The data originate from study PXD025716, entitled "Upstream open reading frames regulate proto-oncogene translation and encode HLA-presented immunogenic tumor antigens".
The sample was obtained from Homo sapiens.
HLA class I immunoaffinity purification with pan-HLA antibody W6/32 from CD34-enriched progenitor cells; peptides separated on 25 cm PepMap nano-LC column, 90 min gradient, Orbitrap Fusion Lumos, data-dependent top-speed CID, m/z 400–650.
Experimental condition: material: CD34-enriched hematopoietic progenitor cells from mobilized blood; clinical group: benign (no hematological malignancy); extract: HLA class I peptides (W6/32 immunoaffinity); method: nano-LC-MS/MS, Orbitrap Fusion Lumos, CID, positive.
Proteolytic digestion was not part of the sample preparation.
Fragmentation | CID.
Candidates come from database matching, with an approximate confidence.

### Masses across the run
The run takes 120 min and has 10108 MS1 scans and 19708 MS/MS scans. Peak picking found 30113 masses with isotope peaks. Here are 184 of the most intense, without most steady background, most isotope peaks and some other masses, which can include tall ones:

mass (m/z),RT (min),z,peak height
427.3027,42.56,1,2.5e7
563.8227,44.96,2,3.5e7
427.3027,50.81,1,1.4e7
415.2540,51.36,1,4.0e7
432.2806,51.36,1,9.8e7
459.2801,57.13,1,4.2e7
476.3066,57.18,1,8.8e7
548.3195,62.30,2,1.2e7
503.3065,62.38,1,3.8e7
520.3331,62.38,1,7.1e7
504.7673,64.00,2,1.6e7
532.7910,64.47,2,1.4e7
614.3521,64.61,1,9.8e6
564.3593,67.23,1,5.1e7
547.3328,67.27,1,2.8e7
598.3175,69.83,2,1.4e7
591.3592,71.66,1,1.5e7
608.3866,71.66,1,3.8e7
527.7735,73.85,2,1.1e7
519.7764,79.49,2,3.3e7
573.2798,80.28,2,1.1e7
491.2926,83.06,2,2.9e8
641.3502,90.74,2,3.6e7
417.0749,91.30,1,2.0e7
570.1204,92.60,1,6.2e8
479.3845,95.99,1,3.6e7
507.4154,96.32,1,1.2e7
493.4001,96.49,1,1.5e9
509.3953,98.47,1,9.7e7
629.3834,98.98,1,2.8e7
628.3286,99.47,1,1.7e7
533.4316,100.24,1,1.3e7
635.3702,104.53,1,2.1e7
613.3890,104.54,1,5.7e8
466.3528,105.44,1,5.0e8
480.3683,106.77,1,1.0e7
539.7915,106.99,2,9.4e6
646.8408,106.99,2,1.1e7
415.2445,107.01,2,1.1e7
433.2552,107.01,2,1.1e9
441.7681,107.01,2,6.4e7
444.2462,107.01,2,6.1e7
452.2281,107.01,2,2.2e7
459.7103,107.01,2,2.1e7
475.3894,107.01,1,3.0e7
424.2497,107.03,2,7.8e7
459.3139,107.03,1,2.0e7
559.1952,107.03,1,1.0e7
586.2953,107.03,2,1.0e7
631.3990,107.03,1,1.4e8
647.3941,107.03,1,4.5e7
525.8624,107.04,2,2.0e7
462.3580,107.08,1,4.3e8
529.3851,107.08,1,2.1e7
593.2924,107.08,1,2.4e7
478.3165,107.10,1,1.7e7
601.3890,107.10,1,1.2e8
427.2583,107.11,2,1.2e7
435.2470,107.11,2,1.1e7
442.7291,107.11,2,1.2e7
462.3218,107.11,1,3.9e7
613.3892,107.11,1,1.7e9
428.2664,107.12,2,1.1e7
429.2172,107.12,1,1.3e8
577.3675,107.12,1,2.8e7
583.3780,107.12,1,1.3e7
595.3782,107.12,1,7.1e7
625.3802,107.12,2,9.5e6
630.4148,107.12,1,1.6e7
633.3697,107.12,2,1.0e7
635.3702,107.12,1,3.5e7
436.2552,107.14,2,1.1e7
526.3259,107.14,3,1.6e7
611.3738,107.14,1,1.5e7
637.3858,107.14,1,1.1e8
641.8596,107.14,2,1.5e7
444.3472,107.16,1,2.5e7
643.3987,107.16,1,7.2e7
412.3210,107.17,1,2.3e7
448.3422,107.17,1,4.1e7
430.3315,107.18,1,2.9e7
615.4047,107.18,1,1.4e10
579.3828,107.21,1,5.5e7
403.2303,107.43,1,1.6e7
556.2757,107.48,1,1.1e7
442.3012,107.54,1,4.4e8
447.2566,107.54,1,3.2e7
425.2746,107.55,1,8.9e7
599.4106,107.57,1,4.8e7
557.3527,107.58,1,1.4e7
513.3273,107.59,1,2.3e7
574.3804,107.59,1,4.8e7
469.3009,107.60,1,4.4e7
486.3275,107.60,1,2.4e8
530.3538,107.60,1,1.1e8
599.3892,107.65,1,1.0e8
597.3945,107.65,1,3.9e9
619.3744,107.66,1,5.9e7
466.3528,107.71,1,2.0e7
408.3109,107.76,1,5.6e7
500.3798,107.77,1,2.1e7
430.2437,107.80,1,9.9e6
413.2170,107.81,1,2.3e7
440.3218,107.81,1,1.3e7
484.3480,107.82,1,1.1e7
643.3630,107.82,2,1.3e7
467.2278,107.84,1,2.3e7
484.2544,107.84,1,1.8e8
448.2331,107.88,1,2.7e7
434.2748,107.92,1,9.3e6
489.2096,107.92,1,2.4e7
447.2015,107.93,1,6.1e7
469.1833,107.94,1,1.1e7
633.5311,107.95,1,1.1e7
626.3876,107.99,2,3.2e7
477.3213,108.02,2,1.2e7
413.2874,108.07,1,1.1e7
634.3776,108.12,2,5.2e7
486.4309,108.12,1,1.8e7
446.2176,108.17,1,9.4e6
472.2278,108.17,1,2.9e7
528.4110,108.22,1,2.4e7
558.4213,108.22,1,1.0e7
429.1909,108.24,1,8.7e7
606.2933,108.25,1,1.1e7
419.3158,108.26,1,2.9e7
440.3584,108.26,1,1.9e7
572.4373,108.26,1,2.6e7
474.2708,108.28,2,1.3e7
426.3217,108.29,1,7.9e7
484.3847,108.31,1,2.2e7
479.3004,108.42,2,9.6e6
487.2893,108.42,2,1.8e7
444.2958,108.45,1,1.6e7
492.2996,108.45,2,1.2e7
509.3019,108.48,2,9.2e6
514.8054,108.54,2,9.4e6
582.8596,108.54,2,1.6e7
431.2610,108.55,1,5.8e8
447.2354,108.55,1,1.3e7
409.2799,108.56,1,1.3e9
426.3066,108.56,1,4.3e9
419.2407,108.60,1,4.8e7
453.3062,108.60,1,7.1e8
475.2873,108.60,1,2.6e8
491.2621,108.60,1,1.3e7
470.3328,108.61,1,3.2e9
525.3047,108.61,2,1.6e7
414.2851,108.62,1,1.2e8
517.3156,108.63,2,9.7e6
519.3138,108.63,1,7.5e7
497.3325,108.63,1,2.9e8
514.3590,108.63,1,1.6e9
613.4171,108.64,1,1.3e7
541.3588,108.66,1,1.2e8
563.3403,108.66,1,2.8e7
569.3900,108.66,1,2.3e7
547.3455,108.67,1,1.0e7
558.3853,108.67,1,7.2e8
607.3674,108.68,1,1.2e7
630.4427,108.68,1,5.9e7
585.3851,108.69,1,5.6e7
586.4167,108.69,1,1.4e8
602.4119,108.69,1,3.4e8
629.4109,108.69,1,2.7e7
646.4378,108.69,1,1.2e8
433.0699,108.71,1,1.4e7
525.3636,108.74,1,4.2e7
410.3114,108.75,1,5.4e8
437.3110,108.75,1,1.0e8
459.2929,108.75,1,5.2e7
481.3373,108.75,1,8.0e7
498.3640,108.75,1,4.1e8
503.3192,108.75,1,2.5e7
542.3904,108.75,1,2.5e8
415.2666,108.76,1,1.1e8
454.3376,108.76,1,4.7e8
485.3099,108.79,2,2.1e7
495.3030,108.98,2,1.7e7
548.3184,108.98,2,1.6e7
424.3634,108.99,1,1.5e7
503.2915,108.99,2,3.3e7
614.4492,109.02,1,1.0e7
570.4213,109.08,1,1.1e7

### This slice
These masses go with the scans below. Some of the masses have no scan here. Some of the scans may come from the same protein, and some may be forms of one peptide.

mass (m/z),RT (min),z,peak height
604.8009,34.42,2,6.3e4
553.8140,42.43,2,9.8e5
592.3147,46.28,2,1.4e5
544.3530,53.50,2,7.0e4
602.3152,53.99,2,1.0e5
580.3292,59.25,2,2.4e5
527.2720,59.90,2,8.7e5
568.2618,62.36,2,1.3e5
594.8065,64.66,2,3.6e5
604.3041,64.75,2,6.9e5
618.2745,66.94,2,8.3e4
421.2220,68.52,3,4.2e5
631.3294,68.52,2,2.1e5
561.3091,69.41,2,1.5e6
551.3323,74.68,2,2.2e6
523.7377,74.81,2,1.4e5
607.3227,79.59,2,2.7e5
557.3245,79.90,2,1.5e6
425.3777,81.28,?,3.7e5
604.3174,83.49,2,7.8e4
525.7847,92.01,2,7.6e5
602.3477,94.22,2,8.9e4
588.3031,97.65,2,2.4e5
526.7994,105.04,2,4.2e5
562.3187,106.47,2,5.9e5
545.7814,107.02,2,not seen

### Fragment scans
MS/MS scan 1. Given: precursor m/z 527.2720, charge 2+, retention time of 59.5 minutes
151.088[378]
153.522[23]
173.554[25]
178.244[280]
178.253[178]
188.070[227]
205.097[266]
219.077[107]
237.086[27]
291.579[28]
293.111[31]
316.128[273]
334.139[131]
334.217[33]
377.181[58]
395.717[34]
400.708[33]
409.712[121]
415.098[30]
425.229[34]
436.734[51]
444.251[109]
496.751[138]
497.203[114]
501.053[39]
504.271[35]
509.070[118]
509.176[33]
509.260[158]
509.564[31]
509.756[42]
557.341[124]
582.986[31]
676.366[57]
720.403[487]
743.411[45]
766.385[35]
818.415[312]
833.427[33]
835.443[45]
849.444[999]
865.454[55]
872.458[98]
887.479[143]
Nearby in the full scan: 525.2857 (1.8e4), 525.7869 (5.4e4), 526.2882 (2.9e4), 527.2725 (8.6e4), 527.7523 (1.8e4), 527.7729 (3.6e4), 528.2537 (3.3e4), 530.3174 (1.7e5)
Best candidate: STVRLYEW
Certainty: confident, 99%
Fragment annotation:
m/z 205.097: y1
m/z 334.139: y2
m/z 497.203: y3
m/z 766.385: y5
m/z 865.454: y6
m/z 444.251: b4
m/z 557.341: b5
m/z 720.403: b6
m/z 849.444: b7
m/z 425.229: b7++
m/z 316.128: y2-H2O
m/z 293.111: internal YE

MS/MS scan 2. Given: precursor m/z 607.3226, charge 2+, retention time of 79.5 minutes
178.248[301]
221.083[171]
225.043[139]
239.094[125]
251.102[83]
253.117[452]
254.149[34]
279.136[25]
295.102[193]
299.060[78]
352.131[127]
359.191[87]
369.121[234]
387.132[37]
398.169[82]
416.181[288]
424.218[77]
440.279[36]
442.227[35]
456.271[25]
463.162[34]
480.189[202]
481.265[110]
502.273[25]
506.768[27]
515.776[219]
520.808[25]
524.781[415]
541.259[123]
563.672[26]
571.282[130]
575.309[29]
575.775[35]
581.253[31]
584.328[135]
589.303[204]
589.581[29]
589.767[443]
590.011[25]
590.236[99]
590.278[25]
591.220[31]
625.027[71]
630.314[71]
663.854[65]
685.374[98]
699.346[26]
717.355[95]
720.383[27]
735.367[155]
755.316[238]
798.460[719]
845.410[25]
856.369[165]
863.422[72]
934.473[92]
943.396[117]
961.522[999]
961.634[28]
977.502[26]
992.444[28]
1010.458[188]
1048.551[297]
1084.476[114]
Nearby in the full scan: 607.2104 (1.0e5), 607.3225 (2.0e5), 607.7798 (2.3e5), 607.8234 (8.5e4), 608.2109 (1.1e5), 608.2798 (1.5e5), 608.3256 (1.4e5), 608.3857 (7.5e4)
Best candidate: RLWQTLYSF
Certainty: confident, 99%
Fragment annotation:
m/z 253.117: y2
m/z 416.181: y3
m/z 630.314: y5
m/z 456.271: b3
m/z 584.328: b4
m/z 685.374: b5
m/z 798.460: b6
m/z 961.522: b7
m/z 481.265: b7++
m/z 1048.551: b8
m/z 524.781: b8++
m/z 398.169: y3-H2O
m/z 515.776: b8-H2O++
m/z 251.102: internal YS
Probably mixed in: ASLSTFQQM[+15.9949]W/2 at m/z 607.78, with y2 352.131, b4 359.191, y3 480.189, b7 735.367, y5 755.316, b8 863.422, y7 943.396, b9 1010.458

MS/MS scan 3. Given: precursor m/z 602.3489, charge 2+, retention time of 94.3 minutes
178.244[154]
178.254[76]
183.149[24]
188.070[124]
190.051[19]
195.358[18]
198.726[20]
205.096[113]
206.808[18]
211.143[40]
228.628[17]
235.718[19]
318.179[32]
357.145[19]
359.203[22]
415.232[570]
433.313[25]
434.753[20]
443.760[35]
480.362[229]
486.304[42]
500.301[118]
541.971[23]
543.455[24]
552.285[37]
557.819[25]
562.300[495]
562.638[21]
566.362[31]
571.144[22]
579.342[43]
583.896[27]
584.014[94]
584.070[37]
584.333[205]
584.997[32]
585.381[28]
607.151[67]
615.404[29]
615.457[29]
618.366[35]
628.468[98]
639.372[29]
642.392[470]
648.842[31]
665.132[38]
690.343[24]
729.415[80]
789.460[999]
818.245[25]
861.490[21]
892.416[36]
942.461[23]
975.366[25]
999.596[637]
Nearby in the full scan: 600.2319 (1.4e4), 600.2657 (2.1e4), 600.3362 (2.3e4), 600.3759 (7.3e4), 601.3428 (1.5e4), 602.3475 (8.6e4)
Best candidate: TTRLGIFPLW
Certainty: confident, 99%
Fragment annotation:
m/z 205.096: y1
m/z 318.179: y2
m/z 415.232: y3
m/z 562.300: y4
m/z 359.203: b3
m/z 642.392: b6
m/z 789.460: b7
m/z 443.760: b8++
m/z 999.596: b9
m/z 500.301: b9++
m/z 434.753: b8-H2O++
m/z 183.149: internal PL-CO
m/z 211.143: internal PL

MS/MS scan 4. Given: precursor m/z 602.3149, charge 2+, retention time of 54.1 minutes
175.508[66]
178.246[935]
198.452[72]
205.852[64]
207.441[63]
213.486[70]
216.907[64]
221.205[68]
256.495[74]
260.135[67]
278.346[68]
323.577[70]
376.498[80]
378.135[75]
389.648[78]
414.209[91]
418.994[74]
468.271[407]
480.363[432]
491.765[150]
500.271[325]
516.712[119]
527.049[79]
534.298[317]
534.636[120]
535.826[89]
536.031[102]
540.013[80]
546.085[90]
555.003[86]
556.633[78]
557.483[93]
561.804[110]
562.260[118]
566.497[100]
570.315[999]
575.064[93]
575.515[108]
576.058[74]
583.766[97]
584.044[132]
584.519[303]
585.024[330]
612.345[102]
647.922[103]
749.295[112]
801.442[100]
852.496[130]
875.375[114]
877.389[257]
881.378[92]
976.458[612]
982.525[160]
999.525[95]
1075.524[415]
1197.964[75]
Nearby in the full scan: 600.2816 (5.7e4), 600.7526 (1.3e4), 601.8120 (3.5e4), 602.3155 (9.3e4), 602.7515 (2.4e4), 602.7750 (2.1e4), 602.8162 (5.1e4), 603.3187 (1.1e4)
Best candidate: KVVKFSYM[+15.9949]W
Certainty: confident, 99%
Fragment annotation:
m/z 749.295: y5
m/z 877.389: y6
m/z 976.458: y7
m/z 1075.524: y8
m/z 852.496: b7
m/z 999.525: b8
m/z 500.271: b8++
m/z 570.315: parent-CH4SO++

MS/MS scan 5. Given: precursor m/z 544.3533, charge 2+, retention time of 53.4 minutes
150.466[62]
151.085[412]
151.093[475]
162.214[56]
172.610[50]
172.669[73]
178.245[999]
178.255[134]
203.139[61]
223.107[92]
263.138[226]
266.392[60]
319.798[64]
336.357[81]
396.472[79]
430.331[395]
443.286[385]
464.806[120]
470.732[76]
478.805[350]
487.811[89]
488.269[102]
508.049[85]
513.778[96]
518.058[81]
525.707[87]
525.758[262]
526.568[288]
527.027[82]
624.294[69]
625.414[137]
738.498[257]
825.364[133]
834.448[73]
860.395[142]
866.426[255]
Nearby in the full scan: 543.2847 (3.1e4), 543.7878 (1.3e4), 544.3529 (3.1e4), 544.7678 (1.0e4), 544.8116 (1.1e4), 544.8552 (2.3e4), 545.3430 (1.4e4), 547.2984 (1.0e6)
Best candidate: VLRQKLFAL
Certainty: confident, 99%
Fragment annotation:
m/z 203.139: y2
m/z 625.414: b5
m/z 738.498: b6
m/z 443.286: b7++
m/z 478.805: b8++

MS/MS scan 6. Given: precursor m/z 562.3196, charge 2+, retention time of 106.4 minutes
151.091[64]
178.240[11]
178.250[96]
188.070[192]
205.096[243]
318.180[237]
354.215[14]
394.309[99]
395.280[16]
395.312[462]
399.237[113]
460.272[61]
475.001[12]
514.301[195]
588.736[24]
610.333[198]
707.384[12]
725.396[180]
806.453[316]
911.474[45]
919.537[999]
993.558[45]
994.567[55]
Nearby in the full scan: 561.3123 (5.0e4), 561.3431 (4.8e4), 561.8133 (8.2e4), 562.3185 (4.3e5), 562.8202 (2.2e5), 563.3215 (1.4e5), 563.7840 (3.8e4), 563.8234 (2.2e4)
Best candidate: VIWPNPVIW
Certainty: confident, 99%
Fragment annotation:
m/z 205.096: y1
m/z 318.180: y2
m/z 514.301: y4
m/z 725.396: y6
m/z 911.474: y7
m/z 399.237: b3
m/z 610.333: b5
m/z 707.384: b6
m/z 806.453: b7
m/z 919.537: b8

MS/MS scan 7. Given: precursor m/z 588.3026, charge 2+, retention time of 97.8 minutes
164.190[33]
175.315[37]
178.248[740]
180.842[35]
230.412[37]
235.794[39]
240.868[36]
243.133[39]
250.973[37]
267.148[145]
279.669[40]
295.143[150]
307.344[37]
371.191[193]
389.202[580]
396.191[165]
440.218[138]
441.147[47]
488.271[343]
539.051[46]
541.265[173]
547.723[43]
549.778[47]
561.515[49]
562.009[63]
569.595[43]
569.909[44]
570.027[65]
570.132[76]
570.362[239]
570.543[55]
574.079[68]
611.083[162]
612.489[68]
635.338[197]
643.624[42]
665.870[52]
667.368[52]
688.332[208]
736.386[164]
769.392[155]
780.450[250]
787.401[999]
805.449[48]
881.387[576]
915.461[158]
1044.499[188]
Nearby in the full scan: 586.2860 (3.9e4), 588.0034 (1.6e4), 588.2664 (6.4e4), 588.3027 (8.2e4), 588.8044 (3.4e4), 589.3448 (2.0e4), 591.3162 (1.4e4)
Best candidate: YYLTFVQEL
Certainty: confident, 99%
Fragment annotation:
m/z 389.202: y3
m/z 488.271: y4
m/z 635.338: y5
m/z 736.386: y6
m/z 440.218: b3
m/z 541.265: b4
m/z 688.332: b5
m/z 787.401: b6
m/z 915.461: b7
m/z 1044.499: b8
m/z 243.133: y2-H2O
m/z 371.191: y3-H2O
m/z 769.392: b6-H2O

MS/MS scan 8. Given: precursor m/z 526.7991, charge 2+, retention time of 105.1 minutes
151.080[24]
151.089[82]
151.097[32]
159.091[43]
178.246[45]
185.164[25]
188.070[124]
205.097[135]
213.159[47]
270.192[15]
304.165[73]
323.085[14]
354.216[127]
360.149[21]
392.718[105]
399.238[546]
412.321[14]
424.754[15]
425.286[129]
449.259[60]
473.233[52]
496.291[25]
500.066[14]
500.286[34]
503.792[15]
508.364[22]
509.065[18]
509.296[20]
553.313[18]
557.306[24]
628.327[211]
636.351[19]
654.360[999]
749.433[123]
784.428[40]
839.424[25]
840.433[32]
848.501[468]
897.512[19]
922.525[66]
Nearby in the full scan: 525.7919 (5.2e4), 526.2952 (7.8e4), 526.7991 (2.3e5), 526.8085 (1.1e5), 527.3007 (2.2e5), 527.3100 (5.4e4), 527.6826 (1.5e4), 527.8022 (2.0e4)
Best candidate: IVWPGPVVW
Certainty: confident, 99%
Fragment annotation:
m/z 205.097: y1
m/z 304.165: y2
m/z 500.286: y4
m/z 557.306: y5
m/z 654.360: y6
m/z 840.433: y7
m/z 213.159: b2
m/z 399.238: b3
m/z 496.291: b4
m/z 553.313: b5
m/z 749.433: b7
m/z 848.501: b8
m/z 185.164: a2
m/z 159.091: imm(W)

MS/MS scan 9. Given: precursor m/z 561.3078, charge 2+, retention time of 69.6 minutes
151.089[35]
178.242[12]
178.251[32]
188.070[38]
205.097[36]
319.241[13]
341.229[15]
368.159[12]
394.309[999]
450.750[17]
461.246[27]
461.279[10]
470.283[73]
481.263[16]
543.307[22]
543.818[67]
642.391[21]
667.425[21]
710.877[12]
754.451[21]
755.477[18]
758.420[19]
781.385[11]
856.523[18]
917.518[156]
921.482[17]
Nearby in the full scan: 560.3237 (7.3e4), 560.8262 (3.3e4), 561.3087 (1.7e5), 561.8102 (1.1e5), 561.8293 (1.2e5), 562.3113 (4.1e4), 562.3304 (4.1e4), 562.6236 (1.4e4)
Best candidate: ALRVLNSYW
Certainty: confident, 99%
Fragment annotation:
m/z 205.097: y1
m/z 368.159: y2
m/z 781.385: y6
m/z 341.229: b3
m/z 667.425: b6
m/z 754.451: b7
m/z 917.518: b8
m/z 450.750: b8-NH3++
Probably mixed in: RTITAVLTTF/2 at m/z 561.83, with y4 481.263, b6 642.391, b7 755.477, b8 856.523

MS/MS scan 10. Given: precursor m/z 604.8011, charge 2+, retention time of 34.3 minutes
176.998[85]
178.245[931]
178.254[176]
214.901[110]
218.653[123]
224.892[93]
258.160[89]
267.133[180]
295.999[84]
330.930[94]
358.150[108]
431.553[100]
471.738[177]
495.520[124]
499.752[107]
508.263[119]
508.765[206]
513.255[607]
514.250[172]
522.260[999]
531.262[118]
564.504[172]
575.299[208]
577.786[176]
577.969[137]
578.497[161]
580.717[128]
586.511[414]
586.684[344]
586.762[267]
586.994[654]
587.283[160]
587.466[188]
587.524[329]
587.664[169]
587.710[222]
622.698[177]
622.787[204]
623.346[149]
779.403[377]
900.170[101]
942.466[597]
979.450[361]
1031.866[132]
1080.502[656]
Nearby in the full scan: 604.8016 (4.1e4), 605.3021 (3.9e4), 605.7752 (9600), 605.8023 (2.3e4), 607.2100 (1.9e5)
Best candidate: KTTREYYTF
Certainty: confident, 99%
Fragment annotation:
m/z 267.133: y2
m/z 979.450: y7
m/z 1080.502: y8
m/z 779.403: b6
m/z 942.466: b7
m/z 471.738: b7++
m/z 522.260: b8++
m/z 513.255: b8-H2O++

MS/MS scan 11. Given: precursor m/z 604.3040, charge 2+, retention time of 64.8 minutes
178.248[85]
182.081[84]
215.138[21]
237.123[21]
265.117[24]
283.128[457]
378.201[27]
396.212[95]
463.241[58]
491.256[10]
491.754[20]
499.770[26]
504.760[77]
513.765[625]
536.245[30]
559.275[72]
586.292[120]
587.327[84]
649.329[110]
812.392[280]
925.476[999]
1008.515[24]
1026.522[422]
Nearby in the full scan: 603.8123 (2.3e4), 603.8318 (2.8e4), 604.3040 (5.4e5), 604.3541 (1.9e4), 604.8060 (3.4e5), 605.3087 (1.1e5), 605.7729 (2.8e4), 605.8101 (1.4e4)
Best candidate: RTYDLYITY
Certainty: confident, 99%
Fragment annotation:
m/z 182.081: y1
m/z 283.128: y2
m/z 396.212: y3
m/z 559.275: y4
m/z 536.245: b4
m/z 649.329: b5
m/z 812.392: b6
m/z 925.476: b7
m/z 463.241: b7++
m/z 1026.522: b8
m/z 513.765: b8++
m/z 265.117: y2-H2O
m/z 378.201: y3-H2O
m/z 1008.515: b8-H2O
m/z 504.760: b8-H2O++
m/z 215.138: internal IT

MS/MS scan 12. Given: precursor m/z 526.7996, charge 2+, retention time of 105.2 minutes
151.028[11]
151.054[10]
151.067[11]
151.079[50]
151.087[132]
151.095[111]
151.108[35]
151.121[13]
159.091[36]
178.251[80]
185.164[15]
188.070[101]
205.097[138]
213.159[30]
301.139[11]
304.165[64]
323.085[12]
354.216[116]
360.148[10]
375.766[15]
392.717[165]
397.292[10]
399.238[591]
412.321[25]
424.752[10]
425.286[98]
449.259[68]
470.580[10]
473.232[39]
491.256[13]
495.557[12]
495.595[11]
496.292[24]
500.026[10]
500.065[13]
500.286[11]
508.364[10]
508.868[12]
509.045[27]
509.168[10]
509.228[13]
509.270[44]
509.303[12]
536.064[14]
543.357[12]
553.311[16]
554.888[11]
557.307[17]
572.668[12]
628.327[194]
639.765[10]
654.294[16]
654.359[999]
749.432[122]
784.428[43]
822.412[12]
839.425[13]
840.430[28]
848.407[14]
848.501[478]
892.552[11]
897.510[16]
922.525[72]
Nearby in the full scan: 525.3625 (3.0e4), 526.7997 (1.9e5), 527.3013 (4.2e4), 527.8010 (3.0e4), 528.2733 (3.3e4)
The same precursor as scan 8 and at about the same time. Recurring here: scan 8's b5, b7, b8, y1, y2, y4, y5 and y6.
Best candidate: IVWPGPVVW
Certainty: confident, 99%
Fragment annotation:
m/z 205.097: y1
m/z 304.165: y2
m/z 500.286: y4
m/z 557.307: y5
m/z 654.359: y6
m/z 213.159: b2
m/z 399.238: b3
m/z 496.292: b4
m/z 553.311: b5
m/z 749.432: b7
m/z 848.501: b8
m/z 185.164: a2
m/z 159.091: imm(W)

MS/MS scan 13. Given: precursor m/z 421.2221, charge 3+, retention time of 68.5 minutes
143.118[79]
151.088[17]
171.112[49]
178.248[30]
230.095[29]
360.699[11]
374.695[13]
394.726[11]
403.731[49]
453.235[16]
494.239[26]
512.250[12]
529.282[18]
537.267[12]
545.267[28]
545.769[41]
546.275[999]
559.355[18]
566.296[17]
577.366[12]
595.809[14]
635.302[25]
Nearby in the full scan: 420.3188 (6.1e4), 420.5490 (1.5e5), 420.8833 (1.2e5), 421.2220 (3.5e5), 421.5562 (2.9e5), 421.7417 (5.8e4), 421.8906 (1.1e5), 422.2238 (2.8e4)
Best candidate: AVWDRMKVAW
Certainty: probable, 90%
Fragment annotation:
m/z 453.235: y7++
m/z 546.275: y8++
m/z 595.809: y9++
m/z 171.112: b2
m/z 529.282: b9++
m/z 537.267: y8-H2O++
m/z 143.118: a2

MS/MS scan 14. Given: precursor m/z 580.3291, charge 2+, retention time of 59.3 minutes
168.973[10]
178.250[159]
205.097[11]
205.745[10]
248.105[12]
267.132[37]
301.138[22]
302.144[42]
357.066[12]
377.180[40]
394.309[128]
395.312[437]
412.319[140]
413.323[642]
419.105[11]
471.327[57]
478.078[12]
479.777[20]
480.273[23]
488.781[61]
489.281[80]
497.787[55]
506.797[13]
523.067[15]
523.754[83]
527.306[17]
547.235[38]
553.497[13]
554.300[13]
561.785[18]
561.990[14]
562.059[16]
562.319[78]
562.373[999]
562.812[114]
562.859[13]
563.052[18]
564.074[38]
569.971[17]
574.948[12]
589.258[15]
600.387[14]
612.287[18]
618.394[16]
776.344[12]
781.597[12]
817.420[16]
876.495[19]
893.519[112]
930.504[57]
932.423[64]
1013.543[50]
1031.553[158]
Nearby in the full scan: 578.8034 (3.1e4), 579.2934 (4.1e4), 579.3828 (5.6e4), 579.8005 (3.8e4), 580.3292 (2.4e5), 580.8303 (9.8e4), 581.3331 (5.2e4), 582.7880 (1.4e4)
Best candidate: KTLKFFQTF
Certainty: confident, 99%
Fragment annotation:
m/z 267.132: y2
m/z 817.420: y6
m/z 930.504: y7
m/z 1031.553: y8
m/z 471.327: b4
m/z 618.394: b5
m/z 893.519: b7
m/z 497.787: b8++
m/z 377.180: y3-H2O
m/z 1013.543: y8-H2O
m/z 600.387: b5-H2O
m/z 876.495: b7-NH3
m/z 488.781: b8-H2O++

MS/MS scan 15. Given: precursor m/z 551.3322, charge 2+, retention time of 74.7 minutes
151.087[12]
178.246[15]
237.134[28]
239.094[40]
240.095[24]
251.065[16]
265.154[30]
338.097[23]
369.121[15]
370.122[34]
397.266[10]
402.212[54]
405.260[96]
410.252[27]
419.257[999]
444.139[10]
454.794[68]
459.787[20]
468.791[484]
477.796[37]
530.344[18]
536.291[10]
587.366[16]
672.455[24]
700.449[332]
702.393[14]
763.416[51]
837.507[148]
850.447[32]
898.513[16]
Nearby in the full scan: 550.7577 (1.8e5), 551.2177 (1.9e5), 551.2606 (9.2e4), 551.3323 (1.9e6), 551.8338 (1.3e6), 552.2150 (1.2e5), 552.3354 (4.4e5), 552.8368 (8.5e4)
Best candidate: RLFLGIHVF
Certainty: confident, 99%
Fragment annotation:
m/z 265.154: y2
m/z 402.212: y3
m/z 530.344: b4
m/z 587.366: b5
m/z 700.449: b6
m/z 837.507: b7
m/z 419.257: b7++
m/z 468.791: b8++
m/z 410.252: b7-H2O++
m/z 459.787: b8-H2O++
m/z 672.455: a6
m/z 237.134: internal HV

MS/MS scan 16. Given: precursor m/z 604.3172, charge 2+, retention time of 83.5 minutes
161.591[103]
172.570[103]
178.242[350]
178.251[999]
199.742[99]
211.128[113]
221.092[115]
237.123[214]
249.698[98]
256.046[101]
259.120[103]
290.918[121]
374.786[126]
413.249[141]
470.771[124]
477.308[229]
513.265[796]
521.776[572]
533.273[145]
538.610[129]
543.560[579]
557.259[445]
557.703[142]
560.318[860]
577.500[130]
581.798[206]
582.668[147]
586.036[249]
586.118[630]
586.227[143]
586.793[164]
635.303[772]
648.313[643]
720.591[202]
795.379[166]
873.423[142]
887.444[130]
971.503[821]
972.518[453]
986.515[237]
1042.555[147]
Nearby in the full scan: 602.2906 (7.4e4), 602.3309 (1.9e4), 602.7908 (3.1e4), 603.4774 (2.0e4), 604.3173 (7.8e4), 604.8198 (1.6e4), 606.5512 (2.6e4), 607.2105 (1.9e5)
Best candidate: KLGNFPWQAF
Certainty: probable, 90%
Fragment annotation:
m/z 237.123: y2
m/z 648.313: y5
m/z 795.379: y6
m/z 413.249: b4
m/z 560.318: b5
m/z 971.503: b8
m/z 521.776: b9++
m/z 513.265: b9-NH3++

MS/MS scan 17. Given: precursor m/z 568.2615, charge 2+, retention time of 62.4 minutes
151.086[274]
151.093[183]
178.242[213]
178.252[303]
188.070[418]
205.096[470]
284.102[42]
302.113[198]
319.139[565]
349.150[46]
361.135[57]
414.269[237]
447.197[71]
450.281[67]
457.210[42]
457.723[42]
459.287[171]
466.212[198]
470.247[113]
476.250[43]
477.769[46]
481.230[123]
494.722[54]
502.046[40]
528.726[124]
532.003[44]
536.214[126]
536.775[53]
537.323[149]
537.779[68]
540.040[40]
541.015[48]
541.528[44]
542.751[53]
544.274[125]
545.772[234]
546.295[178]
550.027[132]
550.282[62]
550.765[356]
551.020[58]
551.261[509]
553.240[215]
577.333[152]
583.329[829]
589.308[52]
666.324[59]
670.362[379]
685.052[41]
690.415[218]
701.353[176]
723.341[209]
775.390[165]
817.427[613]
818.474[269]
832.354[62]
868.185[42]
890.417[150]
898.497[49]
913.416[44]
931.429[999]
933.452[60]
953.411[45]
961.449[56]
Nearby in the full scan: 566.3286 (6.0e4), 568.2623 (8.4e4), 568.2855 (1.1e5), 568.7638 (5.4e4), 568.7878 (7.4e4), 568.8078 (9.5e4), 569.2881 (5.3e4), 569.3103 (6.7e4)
Best candidate: SSADWREVW
Certainty: confident, 99%
Fragment annotation:
m/z 205.096: y1
m/z 589.308: y4
m/z 775.390: y5
m/z 890.417: y6
m/z 961.449: y7
m/z 481.230: y7++
m/z 361.135: b4
m/z 832.354: b7
m/z 931.429: b8
m/z 466.212: b8++
m/z 913.416: b8-H2O
m/z 457.210: b8-H2O++
Probably mixed in: RANQISFNW/2 at m/z 568.29, with y2 319.139, b4 470.247, y4 553.240, b5 583.329, y5 666.324, b6 670.362, b7 817.427

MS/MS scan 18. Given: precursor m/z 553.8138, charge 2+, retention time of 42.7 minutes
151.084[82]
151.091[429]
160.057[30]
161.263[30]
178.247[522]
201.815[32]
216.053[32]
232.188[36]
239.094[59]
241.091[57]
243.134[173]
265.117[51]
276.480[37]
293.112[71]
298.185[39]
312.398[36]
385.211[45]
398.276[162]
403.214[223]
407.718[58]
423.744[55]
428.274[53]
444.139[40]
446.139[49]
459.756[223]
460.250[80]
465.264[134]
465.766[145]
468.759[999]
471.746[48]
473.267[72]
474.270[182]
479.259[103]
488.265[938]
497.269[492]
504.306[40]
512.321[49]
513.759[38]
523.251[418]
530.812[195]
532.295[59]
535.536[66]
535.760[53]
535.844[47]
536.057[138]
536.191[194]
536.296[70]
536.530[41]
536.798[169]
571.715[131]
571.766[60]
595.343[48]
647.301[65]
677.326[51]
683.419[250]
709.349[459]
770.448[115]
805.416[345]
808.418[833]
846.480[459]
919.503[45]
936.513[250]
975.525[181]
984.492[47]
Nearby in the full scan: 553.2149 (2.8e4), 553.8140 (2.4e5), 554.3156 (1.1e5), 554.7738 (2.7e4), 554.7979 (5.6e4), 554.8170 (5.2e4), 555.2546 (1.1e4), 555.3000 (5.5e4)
Best candidate: GLKVREYEL
Certainty: confident, 99%
Fragment annotation:
m/z 709.349: y5
m/z 808.418: y6
m/z 936.513: y7
m/z 468.759: y7++
m/z 398.276: b4
m/z 683.419: b6
m/z 846.480: b7
m/z 423.744: b7++
m/z 975.525: b8
m/z 488.265: b8++
m/z 243.134: y2-H2O
m/z 459.756: y7-H2O++
m/z 460.250: y7-NH3++
m/z 479.259: b8-H2O++
m/z 265.117: internal EY-CO
m/z 293.112: internal EY

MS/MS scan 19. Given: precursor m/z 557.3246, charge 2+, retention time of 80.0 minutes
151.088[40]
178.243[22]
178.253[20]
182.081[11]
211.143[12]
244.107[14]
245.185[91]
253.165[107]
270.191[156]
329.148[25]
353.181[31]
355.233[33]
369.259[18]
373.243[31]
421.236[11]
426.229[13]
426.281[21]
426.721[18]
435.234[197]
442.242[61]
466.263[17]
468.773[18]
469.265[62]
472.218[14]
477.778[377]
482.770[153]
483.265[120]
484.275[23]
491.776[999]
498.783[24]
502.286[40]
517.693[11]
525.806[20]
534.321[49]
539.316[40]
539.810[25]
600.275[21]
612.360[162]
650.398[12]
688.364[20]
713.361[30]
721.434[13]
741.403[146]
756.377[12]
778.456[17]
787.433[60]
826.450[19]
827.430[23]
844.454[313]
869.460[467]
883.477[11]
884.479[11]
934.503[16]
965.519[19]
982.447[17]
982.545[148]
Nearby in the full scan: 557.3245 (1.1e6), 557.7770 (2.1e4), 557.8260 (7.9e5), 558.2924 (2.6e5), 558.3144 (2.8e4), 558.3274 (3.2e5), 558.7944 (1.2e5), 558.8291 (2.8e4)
Best candidate: IRVGWEQLL
Certainty: confident, 99%
Fragment annotation:
m/z 245.185: y2
m/z 373.243: y3
m/z 502.286: y4
m/z 688.364: y5
m/z 844.454: y7
m/z 270.191: b2
m/z 369.259: b3
m/z 426.281: b4
m/z 612.360: b5
m/z 741.403: b6
m/z 869.460: b7
m/z 435.234: b7++
m/z 982.545: b8
m/z 491.776: b8++
m/z 355.233: y3-H2O
m/z 484.275: y4-H2O
m/z 826.450: y7-H2O
m/z 827.430: y7-NH3
m/z 253.165: b2-NH3
m/z 426.229: b7-H2O++
m/z 426.721: b7-NH3++
m/z 965.519: b8-NH3
m/z 482.770: b8-H2O++
m/z 483.265: b8-NH3++
m/z 244.107: internal GW
m/z 472.218: internal VGWE

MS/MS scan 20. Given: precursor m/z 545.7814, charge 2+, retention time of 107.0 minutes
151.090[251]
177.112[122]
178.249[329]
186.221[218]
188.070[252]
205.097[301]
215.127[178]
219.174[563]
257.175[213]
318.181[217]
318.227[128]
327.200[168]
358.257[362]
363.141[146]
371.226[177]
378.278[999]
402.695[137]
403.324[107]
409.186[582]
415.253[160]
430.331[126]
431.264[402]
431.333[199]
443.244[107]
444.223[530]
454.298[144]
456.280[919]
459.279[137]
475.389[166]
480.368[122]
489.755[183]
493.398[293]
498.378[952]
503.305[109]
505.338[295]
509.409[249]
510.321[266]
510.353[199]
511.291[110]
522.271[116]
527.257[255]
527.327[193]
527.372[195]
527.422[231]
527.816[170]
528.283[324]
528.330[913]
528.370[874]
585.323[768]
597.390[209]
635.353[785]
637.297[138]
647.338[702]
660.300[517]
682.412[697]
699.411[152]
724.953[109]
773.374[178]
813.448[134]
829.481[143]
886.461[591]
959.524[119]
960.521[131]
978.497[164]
Best candidate: ASWVSELLW
Certainty: confident, 99%
Fragment annotation:
m/z 205.097: y1
m/z 318.181: y2
m/z 431.264: y3
m/z 647.338: y5
m/z 444.223: b4
m/z 660.300: b6
m/z 773.374: b7
m/z 886.461: b8

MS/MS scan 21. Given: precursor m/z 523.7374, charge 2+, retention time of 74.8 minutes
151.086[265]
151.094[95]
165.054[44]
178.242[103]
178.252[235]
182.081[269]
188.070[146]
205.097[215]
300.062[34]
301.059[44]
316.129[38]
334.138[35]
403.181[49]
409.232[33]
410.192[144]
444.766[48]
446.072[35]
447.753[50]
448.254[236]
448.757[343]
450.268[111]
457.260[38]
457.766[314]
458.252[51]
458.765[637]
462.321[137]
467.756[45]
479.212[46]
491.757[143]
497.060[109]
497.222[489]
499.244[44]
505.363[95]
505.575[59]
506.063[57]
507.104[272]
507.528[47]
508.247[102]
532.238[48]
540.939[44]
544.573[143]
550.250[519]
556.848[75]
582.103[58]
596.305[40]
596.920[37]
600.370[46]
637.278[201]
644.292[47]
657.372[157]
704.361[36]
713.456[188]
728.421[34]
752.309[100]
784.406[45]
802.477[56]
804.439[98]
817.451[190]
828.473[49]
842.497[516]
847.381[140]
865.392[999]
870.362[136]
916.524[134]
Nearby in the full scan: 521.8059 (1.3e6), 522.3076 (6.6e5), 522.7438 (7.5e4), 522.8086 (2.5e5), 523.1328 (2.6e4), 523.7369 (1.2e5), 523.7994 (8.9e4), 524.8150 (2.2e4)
Best candidate: LSDSFSDLY
Certainty: confident, 99%
Fragment annotation:
m/z 182.081: y1
m/z 410.192: y3
m/z 497.222: y4
m/z 644.292: y5
m/z 403.181: b4
m/z 550.250: b5
m/z 637.278: b6
m/z 752.309: b7
m/z 865.392: b8
m/z 479.212: y4-H2O
m/z 532.238: b5-H2O
m/z 847.381: b8-H2O
Probably mixed in: KTLSGLLEW/2 at m/z 523.80, with y1 205.097, y2 334.138, b6 600.370, y6 704.361, b7 713.456, b8 842.497

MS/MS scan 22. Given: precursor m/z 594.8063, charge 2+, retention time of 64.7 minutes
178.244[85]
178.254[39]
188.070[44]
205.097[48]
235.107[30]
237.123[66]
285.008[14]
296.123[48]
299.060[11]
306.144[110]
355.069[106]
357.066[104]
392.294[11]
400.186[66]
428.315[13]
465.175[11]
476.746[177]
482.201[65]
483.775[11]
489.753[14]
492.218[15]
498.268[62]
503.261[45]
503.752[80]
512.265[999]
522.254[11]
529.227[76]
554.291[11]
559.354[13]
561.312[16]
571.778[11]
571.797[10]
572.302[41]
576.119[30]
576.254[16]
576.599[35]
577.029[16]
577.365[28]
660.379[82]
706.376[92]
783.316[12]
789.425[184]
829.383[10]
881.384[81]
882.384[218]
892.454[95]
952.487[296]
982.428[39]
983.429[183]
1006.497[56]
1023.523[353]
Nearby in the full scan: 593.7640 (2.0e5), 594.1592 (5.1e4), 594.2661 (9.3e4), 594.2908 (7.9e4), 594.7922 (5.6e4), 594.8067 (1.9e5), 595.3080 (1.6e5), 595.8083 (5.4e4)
Best candidate: RLYQVEYAF
Certainty: confident, 99%
Fragment annotation:
m/z 237.123: y2
m/z 400.186: y3
m/z 529.227: y4
m/z 561.312: b4
m/z 660.379: b5
m/z 789.425: b6
m/z 952.487: b7
m/z 476.746: b7++
m/z 1023.523: b8
m/z 512.265: b8++
m/z 1006.497: b8-NH3
m/z 503.261: b8-H2O++
m/z 503.752: b8-NH3++
m/z 235.107: internal YA

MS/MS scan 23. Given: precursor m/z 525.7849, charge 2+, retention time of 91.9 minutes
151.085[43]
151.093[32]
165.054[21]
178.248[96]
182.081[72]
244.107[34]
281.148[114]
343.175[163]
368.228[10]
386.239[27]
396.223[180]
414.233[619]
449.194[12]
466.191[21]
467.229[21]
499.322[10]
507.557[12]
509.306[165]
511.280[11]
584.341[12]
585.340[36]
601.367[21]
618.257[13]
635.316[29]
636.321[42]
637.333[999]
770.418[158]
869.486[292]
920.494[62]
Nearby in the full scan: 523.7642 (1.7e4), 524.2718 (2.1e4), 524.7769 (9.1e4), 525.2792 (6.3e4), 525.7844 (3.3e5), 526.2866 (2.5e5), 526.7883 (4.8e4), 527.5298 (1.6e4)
Best candidate: ATAGIIGWVY
Certainty: probable, 90%
Fragment annotation:
m/z 182.081: y1
m/z 281.148: y2
m/z 467.229: y3
m/z 637.333: y5
m/z 414.233: b5
m/z 584.341: b7
m/z 770.418: b8
m/z 869.486: b9
m/z 396.223: b5-H2O
m/z 509.306: b6-H2O
m/z 386.239: a5
m/z 244.107: internal GW
m/z 343.175: internal GWV

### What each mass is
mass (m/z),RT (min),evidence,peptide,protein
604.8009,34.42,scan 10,KTTREYYTF,CALCOCO2
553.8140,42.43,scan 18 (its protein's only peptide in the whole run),GLKVREYEL,RPL11 (rests on one peptide)
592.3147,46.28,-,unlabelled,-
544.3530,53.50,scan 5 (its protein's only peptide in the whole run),VLRQKLFAL,WDR91 (rests on one peptide)
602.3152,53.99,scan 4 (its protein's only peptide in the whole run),KVVKFSYM[+15.9949]W,SPOPL (or a close relative) (rests on one peptide)
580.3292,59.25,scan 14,KTLKFFQTF,HACD1
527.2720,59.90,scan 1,STVRLYEW,DDB1
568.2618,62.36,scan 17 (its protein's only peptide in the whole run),SSADWREVW,FASN (rests on one peptide)
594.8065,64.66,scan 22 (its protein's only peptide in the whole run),RLYQVEYAF,PSMA6 (rests on one peptide)
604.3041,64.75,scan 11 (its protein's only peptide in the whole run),RTYDLYITY,ATG3 (rests on one peptide)
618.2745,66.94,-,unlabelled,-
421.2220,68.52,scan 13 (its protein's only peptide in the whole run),AVWDRMKVAW,HCCS (rests on one peptide)
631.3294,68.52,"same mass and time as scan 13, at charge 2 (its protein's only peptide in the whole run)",AVWDRMKVAW,HCCS (rests on one peptide)
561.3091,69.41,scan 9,ALRVLNSYW,RPL15
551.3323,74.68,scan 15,RLFLGIHVF,AUP1
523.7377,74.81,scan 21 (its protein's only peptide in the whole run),LSDSFSDLY,NDC1 (rests on one peptide)
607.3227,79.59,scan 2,RLWQTLYSF,TTC7A
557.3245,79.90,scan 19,IRVGWEQLL,ACTN4 (or a close relative)
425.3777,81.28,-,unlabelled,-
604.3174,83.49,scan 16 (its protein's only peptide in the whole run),KLGNFPWQAF,C1RL (rests on one peptide)
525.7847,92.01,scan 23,ATAGIIGWVY,TIMMDC1
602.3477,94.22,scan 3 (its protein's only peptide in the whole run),TTRLGIFPLW,CERS6 (rests on one peptide)
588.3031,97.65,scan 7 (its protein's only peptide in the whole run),YYLTFVQEL,ZMYM3 (rests on one peptide)
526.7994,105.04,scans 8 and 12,IVWPGPVVW,MAGED1
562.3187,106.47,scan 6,VIWPNPVIW,MAGED1
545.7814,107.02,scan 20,ASWVSELLW,AUP1

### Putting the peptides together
- Scans 6, 8 and 12: 2 peptides of Melanoma-associated antigen D1 (MAGED1, Q9Y5V3). These scans cover residues 342-350 and 360-368 of its 778 residues.
- Scans 15 and 20: 2 peptides of Lipid droplet-regulating VLDL assembly factor AUP1 (AUP1, Q9Y679). These scans cover residues 42-50 and 204-212 of its 410 residues.